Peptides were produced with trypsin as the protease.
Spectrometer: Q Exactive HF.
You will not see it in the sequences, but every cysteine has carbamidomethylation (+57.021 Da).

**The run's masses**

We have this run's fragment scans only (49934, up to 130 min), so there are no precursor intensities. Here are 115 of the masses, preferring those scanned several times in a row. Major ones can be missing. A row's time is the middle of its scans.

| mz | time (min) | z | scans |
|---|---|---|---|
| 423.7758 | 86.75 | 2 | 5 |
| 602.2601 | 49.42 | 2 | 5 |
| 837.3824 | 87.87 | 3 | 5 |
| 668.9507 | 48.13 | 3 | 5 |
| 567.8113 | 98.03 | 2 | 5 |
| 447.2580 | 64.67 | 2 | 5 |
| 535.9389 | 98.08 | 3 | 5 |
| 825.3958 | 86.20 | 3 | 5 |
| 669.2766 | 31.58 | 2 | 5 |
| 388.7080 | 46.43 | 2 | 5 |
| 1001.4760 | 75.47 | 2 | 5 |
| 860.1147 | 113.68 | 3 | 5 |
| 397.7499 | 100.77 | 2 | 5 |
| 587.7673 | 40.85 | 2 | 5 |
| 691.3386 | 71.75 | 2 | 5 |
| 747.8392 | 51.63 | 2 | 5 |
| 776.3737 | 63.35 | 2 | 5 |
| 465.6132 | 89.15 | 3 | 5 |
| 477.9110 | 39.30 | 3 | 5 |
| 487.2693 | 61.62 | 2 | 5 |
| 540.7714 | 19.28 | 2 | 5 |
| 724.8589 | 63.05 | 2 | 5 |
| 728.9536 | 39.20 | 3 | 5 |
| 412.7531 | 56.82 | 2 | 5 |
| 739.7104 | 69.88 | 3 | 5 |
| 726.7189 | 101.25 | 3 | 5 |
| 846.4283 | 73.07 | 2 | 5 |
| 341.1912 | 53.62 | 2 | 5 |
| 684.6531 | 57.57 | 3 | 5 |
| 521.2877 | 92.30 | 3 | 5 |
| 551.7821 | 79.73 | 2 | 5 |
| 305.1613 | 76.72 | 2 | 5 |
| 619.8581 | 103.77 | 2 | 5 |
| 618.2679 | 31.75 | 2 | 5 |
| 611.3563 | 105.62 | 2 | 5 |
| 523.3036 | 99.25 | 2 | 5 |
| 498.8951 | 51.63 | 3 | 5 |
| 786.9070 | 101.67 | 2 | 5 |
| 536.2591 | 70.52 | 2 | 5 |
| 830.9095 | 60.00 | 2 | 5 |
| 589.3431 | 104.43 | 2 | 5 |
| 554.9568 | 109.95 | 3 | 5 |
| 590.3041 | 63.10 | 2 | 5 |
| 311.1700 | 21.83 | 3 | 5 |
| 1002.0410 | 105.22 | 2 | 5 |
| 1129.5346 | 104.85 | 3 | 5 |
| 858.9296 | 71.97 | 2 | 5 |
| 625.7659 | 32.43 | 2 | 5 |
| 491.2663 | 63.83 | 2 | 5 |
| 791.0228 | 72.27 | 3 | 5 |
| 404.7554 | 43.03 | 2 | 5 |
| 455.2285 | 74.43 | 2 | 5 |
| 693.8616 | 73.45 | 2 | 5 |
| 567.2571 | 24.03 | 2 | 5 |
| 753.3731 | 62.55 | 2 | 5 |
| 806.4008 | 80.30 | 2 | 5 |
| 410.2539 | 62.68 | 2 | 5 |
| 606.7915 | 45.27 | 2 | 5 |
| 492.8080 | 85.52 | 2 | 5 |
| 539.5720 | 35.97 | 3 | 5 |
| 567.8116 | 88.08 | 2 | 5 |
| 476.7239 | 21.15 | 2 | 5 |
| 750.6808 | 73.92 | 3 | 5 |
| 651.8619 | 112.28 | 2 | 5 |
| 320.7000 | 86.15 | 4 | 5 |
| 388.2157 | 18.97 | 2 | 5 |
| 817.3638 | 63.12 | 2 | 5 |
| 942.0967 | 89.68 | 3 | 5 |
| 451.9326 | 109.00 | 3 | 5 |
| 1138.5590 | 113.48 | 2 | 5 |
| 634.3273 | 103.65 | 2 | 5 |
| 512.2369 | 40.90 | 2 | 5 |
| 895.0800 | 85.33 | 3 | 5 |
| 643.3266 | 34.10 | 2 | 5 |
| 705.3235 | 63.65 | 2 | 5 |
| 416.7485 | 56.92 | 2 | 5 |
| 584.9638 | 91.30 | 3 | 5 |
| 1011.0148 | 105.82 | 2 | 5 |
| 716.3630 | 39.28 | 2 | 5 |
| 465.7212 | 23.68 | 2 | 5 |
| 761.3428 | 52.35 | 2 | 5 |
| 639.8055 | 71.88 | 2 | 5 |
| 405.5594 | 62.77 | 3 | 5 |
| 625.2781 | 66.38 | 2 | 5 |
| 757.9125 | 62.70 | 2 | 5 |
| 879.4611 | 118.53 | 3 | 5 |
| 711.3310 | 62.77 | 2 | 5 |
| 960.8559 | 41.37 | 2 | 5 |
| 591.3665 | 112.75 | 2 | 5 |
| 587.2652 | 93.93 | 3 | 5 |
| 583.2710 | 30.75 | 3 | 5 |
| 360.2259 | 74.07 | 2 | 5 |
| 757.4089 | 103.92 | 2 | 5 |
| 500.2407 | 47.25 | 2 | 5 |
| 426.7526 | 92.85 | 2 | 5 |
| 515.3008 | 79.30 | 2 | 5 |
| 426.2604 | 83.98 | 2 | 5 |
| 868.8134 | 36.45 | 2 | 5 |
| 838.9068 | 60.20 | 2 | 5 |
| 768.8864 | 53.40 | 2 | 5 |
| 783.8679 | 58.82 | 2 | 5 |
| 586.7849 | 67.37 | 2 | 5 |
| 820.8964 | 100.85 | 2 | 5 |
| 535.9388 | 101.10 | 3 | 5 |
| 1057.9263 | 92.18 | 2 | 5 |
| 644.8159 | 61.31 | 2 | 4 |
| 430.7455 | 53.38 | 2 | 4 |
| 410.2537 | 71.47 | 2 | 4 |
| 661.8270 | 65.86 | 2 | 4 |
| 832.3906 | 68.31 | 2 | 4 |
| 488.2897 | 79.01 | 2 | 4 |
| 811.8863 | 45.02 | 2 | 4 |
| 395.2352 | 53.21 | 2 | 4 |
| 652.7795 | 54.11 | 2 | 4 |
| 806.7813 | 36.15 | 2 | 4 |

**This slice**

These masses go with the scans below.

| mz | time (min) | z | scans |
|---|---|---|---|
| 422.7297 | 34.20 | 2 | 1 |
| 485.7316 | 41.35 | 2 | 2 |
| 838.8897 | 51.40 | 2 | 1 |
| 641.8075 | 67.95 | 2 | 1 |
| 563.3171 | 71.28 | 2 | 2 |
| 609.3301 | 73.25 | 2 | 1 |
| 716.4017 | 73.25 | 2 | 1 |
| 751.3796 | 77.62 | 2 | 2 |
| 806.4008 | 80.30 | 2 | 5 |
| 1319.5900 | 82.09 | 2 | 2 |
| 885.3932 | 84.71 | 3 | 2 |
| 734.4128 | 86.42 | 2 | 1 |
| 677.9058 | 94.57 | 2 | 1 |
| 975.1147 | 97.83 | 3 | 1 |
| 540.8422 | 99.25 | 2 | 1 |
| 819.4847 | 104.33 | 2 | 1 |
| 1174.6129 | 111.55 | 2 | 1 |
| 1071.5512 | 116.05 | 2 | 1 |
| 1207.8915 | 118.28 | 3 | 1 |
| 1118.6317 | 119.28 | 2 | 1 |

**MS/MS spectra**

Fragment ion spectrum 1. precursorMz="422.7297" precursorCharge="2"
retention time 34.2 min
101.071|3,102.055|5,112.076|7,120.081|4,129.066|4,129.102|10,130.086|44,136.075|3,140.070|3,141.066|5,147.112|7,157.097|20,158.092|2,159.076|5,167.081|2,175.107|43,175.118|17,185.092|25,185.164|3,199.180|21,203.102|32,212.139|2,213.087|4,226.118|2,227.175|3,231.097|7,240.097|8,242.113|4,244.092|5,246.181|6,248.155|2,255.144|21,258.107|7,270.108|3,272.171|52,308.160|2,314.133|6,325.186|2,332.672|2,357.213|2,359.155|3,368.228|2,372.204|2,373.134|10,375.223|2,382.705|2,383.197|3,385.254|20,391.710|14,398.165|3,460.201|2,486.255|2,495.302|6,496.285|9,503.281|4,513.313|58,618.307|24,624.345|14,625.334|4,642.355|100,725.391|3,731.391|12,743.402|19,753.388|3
Marked peaks: 175.118 y1, 272.171 y2, 385.254 y3, 513.313 y4, 642.355 y5, 743.402 y6, 372.204 y6++, 203.102 b2, 460.201 b4, 158.092 y1-NH3, 255.144 y2-NH3, 368.228 y3-NH3, 495.302 y4-H2O, 496.285 y4-NH3, 624.345 y5-H2O, 625.334 y5-NH3, 725.391 y6-H2O, 185.092 b2-H2O, 314.133 b3-H2O, 175.107 a2, 213.087 int TE-H2O, 231.097 int TE, 240.097 int EQ-H2O, 258.107 int EQ, 359.155 int TEQ, 101.071 Q immonium, 102.055 E immonium
Top candidate: TTEQIPR
Confidence in the match: high, 99%
Alternative assignments: none in contention

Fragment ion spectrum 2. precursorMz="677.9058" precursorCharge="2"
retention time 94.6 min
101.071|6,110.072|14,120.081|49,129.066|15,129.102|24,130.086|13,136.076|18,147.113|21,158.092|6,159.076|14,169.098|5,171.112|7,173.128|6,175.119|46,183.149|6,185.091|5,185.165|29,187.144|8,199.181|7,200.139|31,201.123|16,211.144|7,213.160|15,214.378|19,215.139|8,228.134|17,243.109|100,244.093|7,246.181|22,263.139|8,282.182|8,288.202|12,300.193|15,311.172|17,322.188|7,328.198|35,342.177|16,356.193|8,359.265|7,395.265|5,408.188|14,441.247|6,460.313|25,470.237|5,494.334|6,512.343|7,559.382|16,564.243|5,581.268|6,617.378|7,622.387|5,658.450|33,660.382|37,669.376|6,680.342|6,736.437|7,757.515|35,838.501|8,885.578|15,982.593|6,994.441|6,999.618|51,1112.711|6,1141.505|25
Marked peaks: 147.113 y1, 246.181 y2, 359.265 y3, 460.313 y4, 559.382 y5, 658.450 y6, 757.515 y7, 885.578 y8, 999.618 y9, 1112.711 y10, 129.066 b2, 243.109 b3, 356.193 b4, 470.237 b5, 129.102 y1-H2O, 130.086 y1-NH3, 982.593 y9-NH3, 581.268 b6-NH3, 680.342 b7-NH3, 101.071 a2, 328.198 a4, 282.182 int VVT-H2O, 300.193 int VVT, 342.177 int NIN, 441.247 int NQVV
Top candidate: AGNINQVVVTIVK
Confidence in the match: high, 99%
Alternative assignments: none in contention

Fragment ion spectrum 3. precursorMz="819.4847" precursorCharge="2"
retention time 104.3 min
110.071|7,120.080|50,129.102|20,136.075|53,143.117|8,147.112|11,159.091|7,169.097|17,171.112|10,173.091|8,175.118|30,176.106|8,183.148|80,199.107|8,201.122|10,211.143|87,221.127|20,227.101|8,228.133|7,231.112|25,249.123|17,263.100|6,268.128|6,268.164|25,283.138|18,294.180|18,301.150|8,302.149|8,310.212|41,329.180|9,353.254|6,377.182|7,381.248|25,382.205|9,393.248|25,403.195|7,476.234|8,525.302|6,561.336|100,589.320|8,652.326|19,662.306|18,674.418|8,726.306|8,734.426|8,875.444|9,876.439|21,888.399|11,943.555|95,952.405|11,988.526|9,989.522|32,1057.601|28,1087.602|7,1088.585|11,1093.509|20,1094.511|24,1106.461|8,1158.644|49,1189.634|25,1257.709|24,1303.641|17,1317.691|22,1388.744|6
Marked peaks: 147.112 y1, 294.180 y2, 393.248 y3, 561.336 y5, 674.418 y6, 943.555 y9, 1057.601 y10, 1158.644 y11, 1257.709 y12, 734.426 y14++, 171.112 b2, 268.164 b3, 381.248 b4, 129.102 y1-H2O, 143.117 a2, 353.254 a4, 310.212 int PIV, 525.302 int PIVTN, 120.080 F immonium
Top candidate: VAPIVTNPTAIPAVFK
Confidence in the match: high, 99%
Alternative assignments: none in contention

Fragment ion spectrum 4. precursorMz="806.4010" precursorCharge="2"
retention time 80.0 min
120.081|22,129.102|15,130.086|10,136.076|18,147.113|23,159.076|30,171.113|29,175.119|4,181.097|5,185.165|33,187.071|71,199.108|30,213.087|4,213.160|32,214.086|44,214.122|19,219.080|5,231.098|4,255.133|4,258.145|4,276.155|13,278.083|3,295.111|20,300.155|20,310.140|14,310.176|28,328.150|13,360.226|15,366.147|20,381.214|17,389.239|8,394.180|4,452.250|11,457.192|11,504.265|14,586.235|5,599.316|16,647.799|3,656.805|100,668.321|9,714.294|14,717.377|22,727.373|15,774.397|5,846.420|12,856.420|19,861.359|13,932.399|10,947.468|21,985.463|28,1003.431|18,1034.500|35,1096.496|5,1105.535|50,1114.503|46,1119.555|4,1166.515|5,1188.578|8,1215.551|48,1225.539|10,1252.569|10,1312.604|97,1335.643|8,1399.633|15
Marked peaks: 147.113 y1, 276.155 y2, 389.239 y3, 504.265 y4, 717.377 y7, 846.420 y8, 947.468 y9, 1034.500 y10, 1105.535 y11, 1252.569 y12, 1399.633 y13, 213.160 b2, 360.226 b3, 129.102 y1-H2O, 130.086 y1-NH3, 258.145 y2-H2O, 1188.578 y12-CH4SO, 1335.643 y13-CH4SO, 185.165 a2, 774.397 prec-CH4SO++, 366.147 int FM(+15.99)A, 394.180 int VFM(+15.99), 120.081 F immonium
Top candidate: IVFM(+15.99)ASTEGGVDIEK
Confidence in the match: high, 99%
Alternative assignments: none in contention
Looks chimeric with: DALPTEEEQFAAYK [z=2] - 187.071 b2, 300.155 b3, 310.176 y2, 381.214 y3, 452.250 y4, 599.316 y5, 727.373 y6, 856.420 y7, 985.463 y8, 1114.503 y9, 1215.551 y10, 1312.604 y11

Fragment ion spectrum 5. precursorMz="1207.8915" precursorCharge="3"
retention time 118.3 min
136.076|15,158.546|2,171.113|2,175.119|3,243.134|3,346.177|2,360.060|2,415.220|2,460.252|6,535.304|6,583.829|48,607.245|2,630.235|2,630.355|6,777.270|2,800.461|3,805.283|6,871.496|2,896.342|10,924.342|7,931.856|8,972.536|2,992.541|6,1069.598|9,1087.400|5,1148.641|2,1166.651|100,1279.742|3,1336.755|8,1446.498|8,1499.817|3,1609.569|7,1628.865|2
Marked peaks: 175.119 y1, 460.252 y4, 630.355 y6, 800.461 y8, 871.496 y9, 972.536 y10, 1069.598 y11, 535.304 y11++, 1166.651 y12, 583.829 y12++, 1279.742 y13, 1336.755 y14, 1499.817 y15, 1628.865 y16, 630.235 b7, 777.270 b8, 924.342 b9, 1087.400 b10, 1446.498 b13, 1609.569 b14, 1148.641 y12-H2O, 896.342 a9, 171.113 int GL, 243.134 int LE, 415.220 int TALE, 136.076 Y immonium
Top candidate: AAGDDEAM(+15.99)FYDEDYVTALEYGLPPTAGLGIGIDR
Confidence in the match: high, 99%
Alternative assignments: none in contention

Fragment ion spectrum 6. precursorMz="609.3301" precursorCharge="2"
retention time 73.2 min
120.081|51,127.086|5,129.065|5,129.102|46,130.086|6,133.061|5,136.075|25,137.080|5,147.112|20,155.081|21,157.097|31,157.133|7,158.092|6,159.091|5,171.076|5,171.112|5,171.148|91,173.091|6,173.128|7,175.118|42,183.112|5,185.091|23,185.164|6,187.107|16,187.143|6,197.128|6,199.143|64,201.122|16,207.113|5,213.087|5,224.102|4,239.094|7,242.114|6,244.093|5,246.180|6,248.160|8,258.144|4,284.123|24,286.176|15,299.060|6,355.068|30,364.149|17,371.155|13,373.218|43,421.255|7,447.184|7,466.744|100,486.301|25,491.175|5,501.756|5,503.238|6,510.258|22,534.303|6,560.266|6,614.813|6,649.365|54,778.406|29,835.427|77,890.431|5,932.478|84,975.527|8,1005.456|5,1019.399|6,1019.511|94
Marked peaks: 175.118 y1, 373.218 y3, 486.301 y4, 649.365 y5, 778.406 y6, 835.427 y7, 932.478 y8, 466.744 y8++, 1019.511 y9, 510.258 y9++, 199.143 b2, 286.176 b3, 158.092 y1-NH3, 171.148 a2, 127.086 int PG-CO, 155.081 int PG, 157.097 int SP-CO, 185.091 int SP, 187.107 int VS, 224.102 int SPG-H2O, 242.114 int SPG, 284.123 int PGE, 371.155 int SPGE, 447.184 int PGEY, 560.266 int PGEYL, 136.075 Y immonium, 137.080 Y immonium iso1
Top candidate: VVSPGEYLPTR
Confidence in the match: high, 99%
Alternative assignments: none in contention

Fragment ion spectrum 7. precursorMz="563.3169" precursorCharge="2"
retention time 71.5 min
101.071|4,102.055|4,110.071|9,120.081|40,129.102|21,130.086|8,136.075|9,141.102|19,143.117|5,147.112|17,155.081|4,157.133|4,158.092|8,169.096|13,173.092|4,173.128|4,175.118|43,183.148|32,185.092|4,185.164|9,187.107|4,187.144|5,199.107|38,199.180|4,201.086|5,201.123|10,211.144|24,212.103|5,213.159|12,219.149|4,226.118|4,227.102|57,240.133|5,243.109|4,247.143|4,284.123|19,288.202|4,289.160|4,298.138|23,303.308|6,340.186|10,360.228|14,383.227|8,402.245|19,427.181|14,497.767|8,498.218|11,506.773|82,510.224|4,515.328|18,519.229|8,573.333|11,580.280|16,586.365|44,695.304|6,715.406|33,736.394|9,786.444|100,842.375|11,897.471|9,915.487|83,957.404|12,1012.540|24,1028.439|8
Marked peaks: 175.118 y1, 289.160 y2, 402.245 y3, 515.328 y4, 586.365 y5, 715.406 y6, 786.444 y7, 915.487 y8, 1012.540 y9, 506.773 y9++, 211.144 b2, 340.186 b3, 158.092 y1-NH3, 897.471 y8-H2O, 497.767 y9-H2O++, 183.148 a2, 173.092 int EA-CO, 199.107 int PE-CO, 201.086 int EA, 227.102 int PE, 298.138 int PEA, 427.181 int PEAE, 498.218 int PEAEA, 102.055 E immonium
Top candidate: LPEAEAIINR
Confidence in the match: high, 99%
Alternative assignments: none in contention

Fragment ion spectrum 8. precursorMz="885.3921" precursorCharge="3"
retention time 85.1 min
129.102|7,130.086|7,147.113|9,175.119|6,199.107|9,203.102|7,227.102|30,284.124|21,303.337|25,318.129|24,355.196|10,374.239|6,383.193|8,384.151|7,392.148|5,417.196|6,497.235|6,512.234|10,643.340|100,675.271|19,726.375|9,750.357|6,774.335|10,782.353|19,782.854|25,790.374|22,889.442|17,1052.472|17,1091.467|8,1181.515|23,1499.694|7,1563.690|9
Marked peaks: 147.113 y1, 374.239 y3, 643.340 y6, 790.374 y7, 889.442 y8, 1052.472 y9, 1181.515 y10, 1563.690 y14, 782.353 y14++, 203.102 b2, 318.129 b3, 417.196 b4, 1091.467 b10, 129.102 y1-H2O, 130.086 y1-NH3, 726.375 y7-CH4SO, 1499.694 y14-CH4SO, 750.357 y14-CH4SO++, 199.107 int PE-CO, 227.102 int PE, 284.124 int PEG, 383.193 int PEGV, 384.151 int PGDN, 392.148 int VEM(+31.99), 497.235 int PGDNI, 512.234 int PEGVE, 782.854 y14++ iso1
Top candidate: TTDVTGNCELPEGVEM(+31.99)VM(+15.99)PGDNIK
Confidence in the match: low, 40%
Alternative assignments: none in contention

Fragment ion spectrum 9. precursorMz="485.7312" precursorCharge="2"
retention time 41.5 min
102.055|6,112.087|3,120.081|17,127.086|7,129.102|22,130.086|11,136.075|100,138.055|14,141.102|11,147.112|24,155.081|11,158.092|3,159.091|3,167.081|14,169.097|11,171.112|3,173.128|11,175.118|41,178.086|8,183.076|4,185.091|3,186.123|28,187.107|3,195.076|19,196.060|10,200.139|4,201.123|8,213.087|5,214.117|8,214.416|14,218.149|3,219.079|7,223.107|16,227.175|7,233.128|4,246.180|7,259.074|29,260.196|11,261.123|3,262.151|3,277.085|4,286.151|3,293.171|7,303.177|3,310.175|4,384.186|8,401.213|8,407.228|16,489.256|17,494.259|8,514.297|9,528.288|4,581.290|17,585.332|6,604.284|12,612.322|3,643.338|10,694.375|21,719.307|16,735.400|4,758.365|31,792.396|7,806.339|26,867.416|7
Marked peaks: 147.112 y1, 310.175 y2, 407.228 y3, 494.259 y4, 581.290 y5, 694.375 y6, 277.085 b2, 129.102 y1-H2O, 130.086 y1-NH3, 213.087 b2-CH4SO, 259.074 b2-H2O, 806.339 b7-H2O, 102.055 a1, 136.075 Y immonium
Top candidate: EM(+15.99)LSSPYK
Confidence in the match: high, 99%
Alternative assignments: none in contention

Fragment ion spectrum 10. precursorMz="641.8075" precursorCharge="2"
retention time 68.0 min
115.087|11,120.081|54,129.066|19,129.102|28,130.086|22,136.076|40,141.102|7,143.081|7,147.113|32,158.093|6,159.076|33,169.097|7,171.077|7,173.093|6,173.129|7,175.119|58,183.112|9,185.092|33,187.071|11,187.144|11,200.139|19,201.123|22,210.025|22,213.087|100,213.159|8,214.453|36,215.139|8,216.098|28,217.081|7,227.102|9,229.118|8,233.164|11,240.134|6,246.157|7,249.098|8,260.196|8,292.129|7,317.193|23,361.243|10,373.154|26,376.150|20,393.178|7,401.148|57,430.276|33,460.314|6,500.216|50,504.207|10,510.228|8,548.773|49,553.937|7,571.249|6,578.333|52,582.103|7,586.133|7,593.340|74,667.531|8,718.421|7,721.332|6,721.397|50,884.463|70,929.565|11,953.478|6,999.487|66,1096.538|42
Marked peaks: 175.119 y1, 246.157 y2, 317.193 y3, 430.276 y4, 593.340 y5, 721.397 y6, 884.463 y7, 999.487 y8, 1096.538 y9, 548.773 y9++, 187.071 b2, 158.093 y1-NH3, 159.076 a2, 376.150 int PDY, 504.207 int PDYQ, 136.076 Y immonium
Top candidate: DAPDYQYLAAR
Confidence in the match: high, 99%
Alternative assignments: none in contention

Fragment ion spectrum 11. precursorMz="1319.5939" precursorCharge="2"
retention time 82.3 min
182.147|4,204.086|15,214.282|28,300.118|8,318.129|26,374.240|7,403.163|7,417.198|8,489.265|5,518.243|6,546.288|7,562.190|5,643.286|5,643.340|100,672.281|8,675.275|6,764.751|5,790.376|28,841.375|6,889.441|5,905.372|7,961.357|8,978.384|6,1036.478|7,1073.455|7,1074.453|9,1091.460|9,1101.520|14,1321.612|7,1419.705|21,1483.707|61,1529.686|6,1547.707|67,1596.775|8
Marked peaks: 374.240 y3, 489.265 y4, 546.288 y5, 643.340 y6, 790.376 y7, 889.441 y8, 1036.478 y9, 1321.612 y12, 1547.707 y14, 318.129 b3, 417.198 b4, 518.243 b5, 978.384 b9, 1091.460 b10, 1101.520 y10-CH4SO, 1483.707 y14-CH4SO, 1529.686 y14-H2O, 300.118 b3-H2O, 672.281 b7-NH3, 961.357 b9-NH3, 1073.455 b10-H2O, 403.163 int CEL, 1074.453 b10-H2O iso1
Top candidate: TTDVTGNCELPEGVEM(+15.99)VM(+15.99)PGDNIK
Confidence in the match: high, 99%
Alternative assignments: none in contention

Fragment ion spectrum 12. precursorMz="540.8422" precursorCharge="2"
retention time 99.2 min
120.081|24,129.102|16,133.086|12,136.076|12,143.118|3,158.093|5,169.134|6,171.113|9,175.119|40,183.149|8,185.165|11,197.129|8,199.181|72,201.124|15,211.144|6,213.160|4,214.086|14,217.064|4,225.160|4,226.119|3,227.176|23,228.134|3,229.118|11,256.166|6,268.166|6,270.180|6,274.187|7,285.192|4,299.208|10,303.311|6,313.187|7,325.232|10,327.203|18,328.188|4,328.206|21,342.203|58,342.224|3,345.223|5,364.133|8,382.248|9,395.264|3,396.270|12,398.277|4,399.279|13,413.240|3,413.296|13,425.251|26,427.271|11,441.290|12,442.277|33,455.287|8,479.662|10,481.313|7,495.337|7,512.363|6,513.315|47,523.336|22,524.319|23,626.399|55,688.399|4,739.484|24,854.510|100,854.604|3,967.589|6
Marked peaks: 175.119 y1, 345.223 y3, 442.277 y4, 513.315 y5, 626.399 y6, 739.484 y7, 854.510 y8, 967.589 y9, 227.176 b2, 342.203 b3, 455.287 b4, 158.093 y1-NH3, 425.251 y4-NH3, 199.181 a2, 143.118 int IG-CO, 171.113 int IG, 183.149 int PI-CO, 201.124 int ID-CO, 211.144 int PI, 229.118 int ID, 268.166 int PIG, 395.264 int IIAP, 413.240 int DIIA
Top candidate: IIDIIAPIGR
Confidence in the match: high, 99%
Alternative assignments: none in contention

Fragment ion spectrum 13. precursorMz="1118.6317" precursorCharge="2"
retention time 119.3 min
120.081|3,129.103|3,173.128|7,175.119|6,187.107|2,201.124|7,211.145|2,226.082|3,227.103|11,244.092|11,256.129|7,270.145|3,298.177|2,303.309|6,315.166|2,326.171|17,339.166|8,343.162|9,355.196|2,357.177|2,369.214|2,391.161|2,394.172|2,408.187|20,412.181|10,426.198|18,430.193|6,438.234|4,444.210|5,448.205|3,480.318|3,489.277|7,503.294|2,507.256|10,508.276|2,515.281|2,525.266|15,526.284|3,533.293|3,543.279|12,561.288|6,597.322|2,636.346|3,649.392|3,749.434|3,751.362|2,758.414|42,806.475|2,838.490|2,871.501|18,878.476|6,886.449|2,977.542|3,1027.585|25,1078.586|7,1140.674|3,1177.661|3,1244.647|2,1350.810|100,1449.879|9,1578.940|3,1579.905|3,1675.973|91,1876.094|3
Marked peaks: 175.119 y1, 503.294 y5, 758.414 y8, 871.501 y9, 1027.585 y11, 1140.674 y12, 1350.810 y14, 1449.879 y15, 1675.973 y17, 838.490 y17++, 1876.094 y19, 448.205 b5, 561.288 b6, 886.449 b9, 244.092 b3-H2O, 343.162 b4-H2O, 430.193 b5-H2O, 543.279 b6-H2O, 1078.586 b11-H2O, 533.293 a6, 173.128 int SL-CO, 187.107 int SV, 201.124 int SL, 211.145 int LP, 227.103 int PE, 256.129 int PGT, 298.177 int SLP, 326.171 int PEV, 369.214 int LPGT, 480.318 int PLLGV, 649.392 int PEVPLL
Top candidate: SSSVSLPEVPLLGVLPGTGGLTR
Confidence in the match: high, 99%
Alternative assignments: none in contention

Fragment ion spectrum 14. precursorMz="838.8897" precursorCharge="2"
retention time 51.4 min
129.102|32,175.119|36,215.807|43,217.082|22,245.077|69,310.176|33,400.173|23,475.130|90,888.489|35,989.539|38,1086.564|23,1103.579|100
Marked peaks: 175.119 y1, 888.489 y8, 989.539 y9, 1103.579 y10, 245.077 b2, 475.130 b4, 217.082 a2
Top candidate: DEDDVNTNANTVTIR
Confidence in the match: fairly high, 90%
Alternative assignments: none in contention

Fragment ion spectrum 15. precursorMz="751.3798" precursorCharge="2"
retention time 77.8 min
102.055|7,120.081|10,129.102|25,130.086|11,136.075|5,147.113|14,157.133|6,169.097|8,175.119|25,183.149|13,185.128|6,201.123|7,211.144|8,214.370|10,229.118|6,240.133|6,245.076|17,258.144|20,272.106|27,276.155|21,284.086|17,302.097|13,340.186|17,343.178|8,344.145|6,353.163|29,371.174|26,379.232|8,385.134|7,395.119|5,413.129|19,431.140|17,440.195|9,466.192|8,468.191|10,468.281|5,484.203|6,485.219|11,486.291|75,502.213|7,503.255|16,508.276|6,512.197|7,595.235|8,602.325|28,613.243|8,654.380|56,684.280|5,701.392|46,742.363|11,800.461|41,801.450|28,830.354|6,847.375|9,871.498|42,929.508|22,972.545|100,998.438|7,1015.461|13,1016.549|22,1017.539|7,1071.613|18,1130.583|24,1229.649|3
Marked peaks: 175.119 y1, 503.255 y4, 602.325 y5, 701.392 y6, 800.461 y7, 871.498 y8, 972.545 y9, 1071.613 y10, 302.097 b3, 431.140 b4, 284.086 b3-H2O, 413.129 b4-H2O, 512.197 b5-H2O, 613.243 b6-H2O, 684.280 b7-H2O, 102.055 a1, 344.145 int DEV
Top candidate: EGDEVTAVVVNVDR
Confidence in the match: high, 99%
Alternative assignments: none in contention

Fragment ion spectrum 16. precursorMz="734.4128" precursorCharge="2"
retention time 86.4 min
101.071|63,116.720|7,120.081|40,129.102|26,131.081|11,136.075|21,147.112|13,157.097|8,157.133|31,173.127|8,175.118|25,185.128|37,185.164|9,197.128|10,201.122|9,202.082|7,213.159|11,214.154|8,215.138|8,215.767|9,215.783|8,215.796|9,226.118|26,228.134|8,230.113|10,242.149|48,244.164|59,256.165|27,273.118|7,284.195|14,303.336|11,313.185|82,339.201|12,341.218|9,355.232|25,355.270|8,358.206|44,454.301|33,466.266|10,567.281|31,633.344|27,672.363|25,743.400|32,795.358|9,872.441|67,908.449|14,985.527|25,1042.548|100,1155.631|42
Marked peaks: 147.112 y1, 244.164 y2, 358.206 y3, 672.363 y6, 743.400 y7, 872.441 y8, 985.527 y9, 1042.548 y10, 1155.631 y11, 185.128 b2, 313.185 b3, 129.102 y1-H2O, 633.344 y12-H2O++, 466.266 b5-NH3, 157.133 a2, 202.082 int SN, 214.154 int LQ-CO, 228.134 int NI, 242.149 int LQ, 273.118 int ASN, 284.195 int LGI, 355.232 int LQL, 101.071 Q immonium
Top candidate: ALQLGIEASNINPK
Confidence in the match: high, 99%
Alternative assignments: none in contention

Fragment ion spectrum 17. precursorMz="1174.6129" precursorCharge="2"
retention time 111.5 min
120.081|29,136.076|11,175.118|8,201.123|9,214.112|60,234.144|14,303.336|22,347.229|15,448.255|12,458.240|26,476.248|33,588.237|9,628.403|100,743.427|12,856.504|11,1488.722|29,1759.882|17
Marked peaks: 234.144 y2, 347.229 y3, 628.403 y6, 743.427 y7, 856.504 y8, 1488.722 y14, 1759.882 y17, 476.248 b5, 458.240 b5-H2O, 448.255 a5, 201.123 int SL, 120.081 F immonium
Top candidate: IFGSAIASLDSACQALDPALISK
Confidence in the match: fairly high, 90%
Alternative assignments: none in contention

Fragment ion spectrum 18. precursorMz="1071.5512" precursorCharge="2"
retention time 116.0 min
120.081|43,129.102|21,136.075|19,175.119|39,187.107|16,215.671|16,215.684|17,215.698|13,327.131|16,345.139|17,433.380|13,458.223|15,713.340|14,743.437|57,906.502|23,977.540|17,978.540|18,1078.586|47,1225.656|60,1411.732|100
Marked peaks: 175.119 y1, 743.437 y7, 906.502 y8, 977.540 y9, 1078.586 y10, 1225.656 y11, 1411.732 y12, 345.139 b4, 458.223 b5, 327.131 b4-H2O, 713.340 b8-H2O, 187.107 int SV, 120.081 F immonium, 136.075 Y immonium, 978.540 y9 iso1
Top candidate: DASALSSVWFTAYPASIVTR
Confidence in the match: fairly high, 90%
Alternative assignments: none in contention

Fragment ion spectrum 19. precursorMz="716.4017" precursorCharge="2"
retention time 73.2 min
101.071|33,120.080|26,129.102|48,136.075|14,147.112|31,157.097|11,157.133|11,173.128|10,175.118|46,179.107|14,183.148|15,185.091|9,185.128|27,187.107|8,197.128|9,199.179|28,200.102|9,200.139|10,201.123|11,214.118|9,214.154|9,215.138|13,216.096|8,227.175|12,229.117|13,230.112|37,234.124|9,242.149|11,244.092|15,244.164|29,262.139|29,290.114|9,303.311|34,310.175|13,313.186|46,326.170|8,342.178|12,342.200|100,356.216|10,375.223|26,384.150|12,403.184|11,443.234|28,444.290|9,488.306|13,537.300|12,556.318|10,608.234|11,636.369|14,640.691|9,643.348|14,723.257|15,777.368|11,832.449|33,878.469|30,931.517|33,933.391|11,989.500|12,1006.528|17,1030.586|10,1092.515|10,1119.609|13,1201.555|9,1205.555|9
Marked peaks: 147.112 y1, 310.175 y2, 537.300 y4, 636.369 y5, 878.469 y7, 1006.528 y8, 1119.609 y9, 185.128 b2, 313.186 b3, 129.102 y1-H2O, 989.500 y8-NH3, 157.133 a2, 342.178 int NQV, 101.071 Q immonium, 136.075 Y immonium
Top candidate: LAQLQNQVNLYK
Confidence in the match: high, 99%
Alternative assignments: none in contention

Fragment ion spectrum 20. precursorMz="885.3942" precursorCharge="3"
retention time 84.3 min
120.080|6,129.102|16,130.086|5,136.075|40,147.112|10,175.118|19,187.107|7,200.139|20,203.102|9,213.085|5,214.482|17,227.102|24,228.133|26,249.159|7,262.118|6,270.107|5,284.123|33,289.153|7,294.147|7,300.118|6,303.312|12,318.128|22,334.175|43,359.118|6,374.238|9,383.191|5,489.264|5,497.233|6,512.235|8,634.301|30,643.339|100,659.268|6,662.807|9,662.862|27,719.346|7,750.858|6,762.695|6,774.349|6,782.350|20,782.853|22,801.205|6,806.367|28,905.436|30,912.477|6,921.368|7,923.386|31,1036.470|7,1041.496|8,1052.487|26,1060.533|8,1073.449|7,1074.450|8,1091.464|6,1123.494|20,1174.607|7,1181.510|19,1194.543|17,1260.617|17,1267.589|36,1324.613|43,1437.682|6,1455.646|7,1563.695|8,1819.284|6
Marked peaks: 147.112 y1, 374.238 y3, 489.264 y4, 643.339 y6, 806.367 y7, 905.436 y8, 1181.510 y10, 1563.695 y14, 782.350 y14++, 203.102 b2, 318.128 b3, 1091.464 b10, 129.102 y1-H2O, 130.086 y1-NH3, 300.118 b3-H2O, 1073.449 b10-H2O, 1455.646 b14-H2O, 270.107 int PGD, 284.123 int PEG, 383.191 int PEGV, 497.233 int PGDNI, 512.235 int PEGVE, 659.268 int PEGVEM(+15.99), 782.853 y14++ iso1, 1074.450 b10-H2O iso1
Top candidate: TTDVTGNCELPEGVEM(+15.99)VM(+31.99)PGDNIK
Confidence in the match: low, 40%
Alternative assignments: none in contention

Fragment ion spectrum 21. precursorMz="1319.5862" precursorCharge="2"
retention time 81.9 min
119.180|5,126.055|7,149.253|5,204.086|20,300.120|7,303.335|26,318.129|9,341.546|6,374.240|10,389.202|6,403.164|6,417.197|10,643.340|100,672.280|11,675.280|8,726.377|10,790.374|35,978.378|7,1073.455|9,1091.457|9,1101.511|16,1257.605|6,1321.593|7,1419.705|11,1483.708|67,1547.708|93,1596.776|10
Same precursor as scan 11 and at about the same time. Recurring here: scan 11's b4, b9, b10, y3, y6, y7, y12 and y14.
Marked peaks: 374.240 y3, 643.340 y6, 790.374 y7, 1321.593 y12, 1547.708 y14, 318.129 b3, 417.197 b4, 978.378 b9, 1091.457 b10, 726.377 y7-CH4SO, 1257.605 y12-CH4SO, 1483.708 y14-CH4SO, 300.120 b3-H2O, 672.280 b7-NH3, 1073.455 b10-H2O, 389.202 a4, 403.164 int CEL
Top candidate: TTDVTGNCELPEGVEM(+15.99)VM(+15.99)PGDNIK
Confidence in the match: fairly high, 90%
Alternative assignments: none in contention

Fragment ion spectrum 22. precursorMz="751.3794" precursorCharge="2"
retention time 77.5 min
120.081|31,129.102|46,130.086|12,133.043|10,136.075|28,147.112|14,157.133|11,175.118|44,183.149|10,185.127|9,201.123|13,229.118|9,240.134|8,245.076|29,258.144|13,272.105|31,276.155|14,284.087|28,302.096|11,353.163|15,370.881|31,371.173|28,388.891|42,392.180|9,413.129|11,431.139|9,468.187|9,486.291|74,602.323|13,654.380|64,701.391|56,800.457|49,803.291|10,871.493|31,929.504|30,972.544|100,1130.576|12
The same precursor as scan 15 and at about the same time. Recurring here: scan 15's b3, b4, y1, y5, y6, y7, y8 and y9.
Marked peaks: 175.118 y1, 602.323 y5, 701.391 y6, 800.457 y7, 871.493 y8, 972.544 y9, 302.096 b3, 431.139 b4, 284.087 b3-H2O, 413.129 b4-H2O
Top candidate: EGDEVTAVVVNVDR
Confidence in the match: high, 99%
Alternative assignments: none in contention

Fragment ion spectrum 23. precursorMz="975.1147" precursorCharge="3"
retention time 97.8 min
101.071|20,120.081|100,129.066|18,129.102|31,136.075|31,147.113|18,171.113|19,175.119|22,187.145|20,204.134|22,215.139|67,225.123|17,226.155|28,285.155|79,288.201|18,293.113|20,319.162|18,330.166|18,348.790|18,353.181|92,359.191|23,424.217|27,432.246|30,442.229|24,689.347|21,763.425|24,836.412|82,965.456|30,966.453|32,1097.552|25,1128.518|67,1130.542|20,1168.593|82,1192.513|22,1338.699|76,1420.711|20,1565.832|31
Marked peaks: 147.113 y1, 204.134 y2, 319.162 y3, 432.246 y4, 689.347 y6, 836.412 y7, 965.456 y8, 1128.518 y9, 442.229 b4, 129.102 y1-H2O, 225.123 b2-H2O, 353.181 b3-H2O, 424.217 b4-H2O, 215.139 a2, 171.113 int AV, 226.155 int PK, 293.113 int YE, 101.071 Q immonium, 120.081 F immonium, 136.075 Y immonium, 966.453 y8 iso1
Top candidate: EIQAVDTPKYNEDSGFYEFEQLDGK isolated at M+1
Confidence in the match: fairly high, 85%
Alternative assignments: none in contention

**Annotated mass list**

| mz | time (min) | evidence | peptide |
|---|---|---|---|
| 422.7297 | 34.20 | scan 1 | TTEQIPR |
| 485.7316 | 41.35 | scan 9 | EM(+15.99)LSSPYK |
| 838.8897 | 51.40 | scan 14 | DEDDVNTNANTVTIR |
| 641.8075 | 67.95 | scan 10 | DAPDYQYLAAR |
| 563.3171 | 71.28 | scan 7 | LPEAEAIINR |
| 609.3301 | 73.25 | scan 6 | VVSPGEYLPTR |
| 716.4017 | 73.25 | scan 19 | LAQLQNQVNLYK |
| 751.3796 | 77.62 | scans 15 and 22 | EGDEVTAVVVNVDR |
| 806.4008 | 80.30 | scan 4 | IVFM(+15.99)ASTEGGVDIEK |
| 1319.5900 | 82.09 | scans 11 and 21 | TTDVTGNCELPEGVEM(+15.99)VM(+15.99)PGDNIK |
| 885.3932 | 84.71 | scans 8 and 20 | TTDVTGNCELPEGVEM(+15.99)VM(+31.99)PGDNIK (only a guess) |
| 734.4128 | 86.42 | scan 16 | ALQLGIEASNINPK |
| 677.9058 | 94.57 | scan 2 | AGNINQVVVTIVK |
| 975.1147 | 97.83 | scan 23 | EIQAVDTPKYNEDSGFYEFEQLDGK isolated at M+1 |
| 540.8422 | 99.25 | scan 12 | IIDIIAPIGR |
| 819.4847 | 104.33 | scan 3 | VAPIVTNPTAIPAVFK |
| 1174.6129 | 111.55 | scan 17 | IFGSAIASLDSACQALDPALISK |
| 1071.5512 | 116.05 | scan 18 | DASALSSVWFTAYPASIVTR |
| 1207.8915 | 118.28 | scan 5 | AAGDDEAM(+15.99)FYDEDYVTALEYGLPPTAGLGIGIDR |
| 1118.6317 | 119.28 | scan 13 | SSSVSLPEVPLLGVLPGTGGLTR |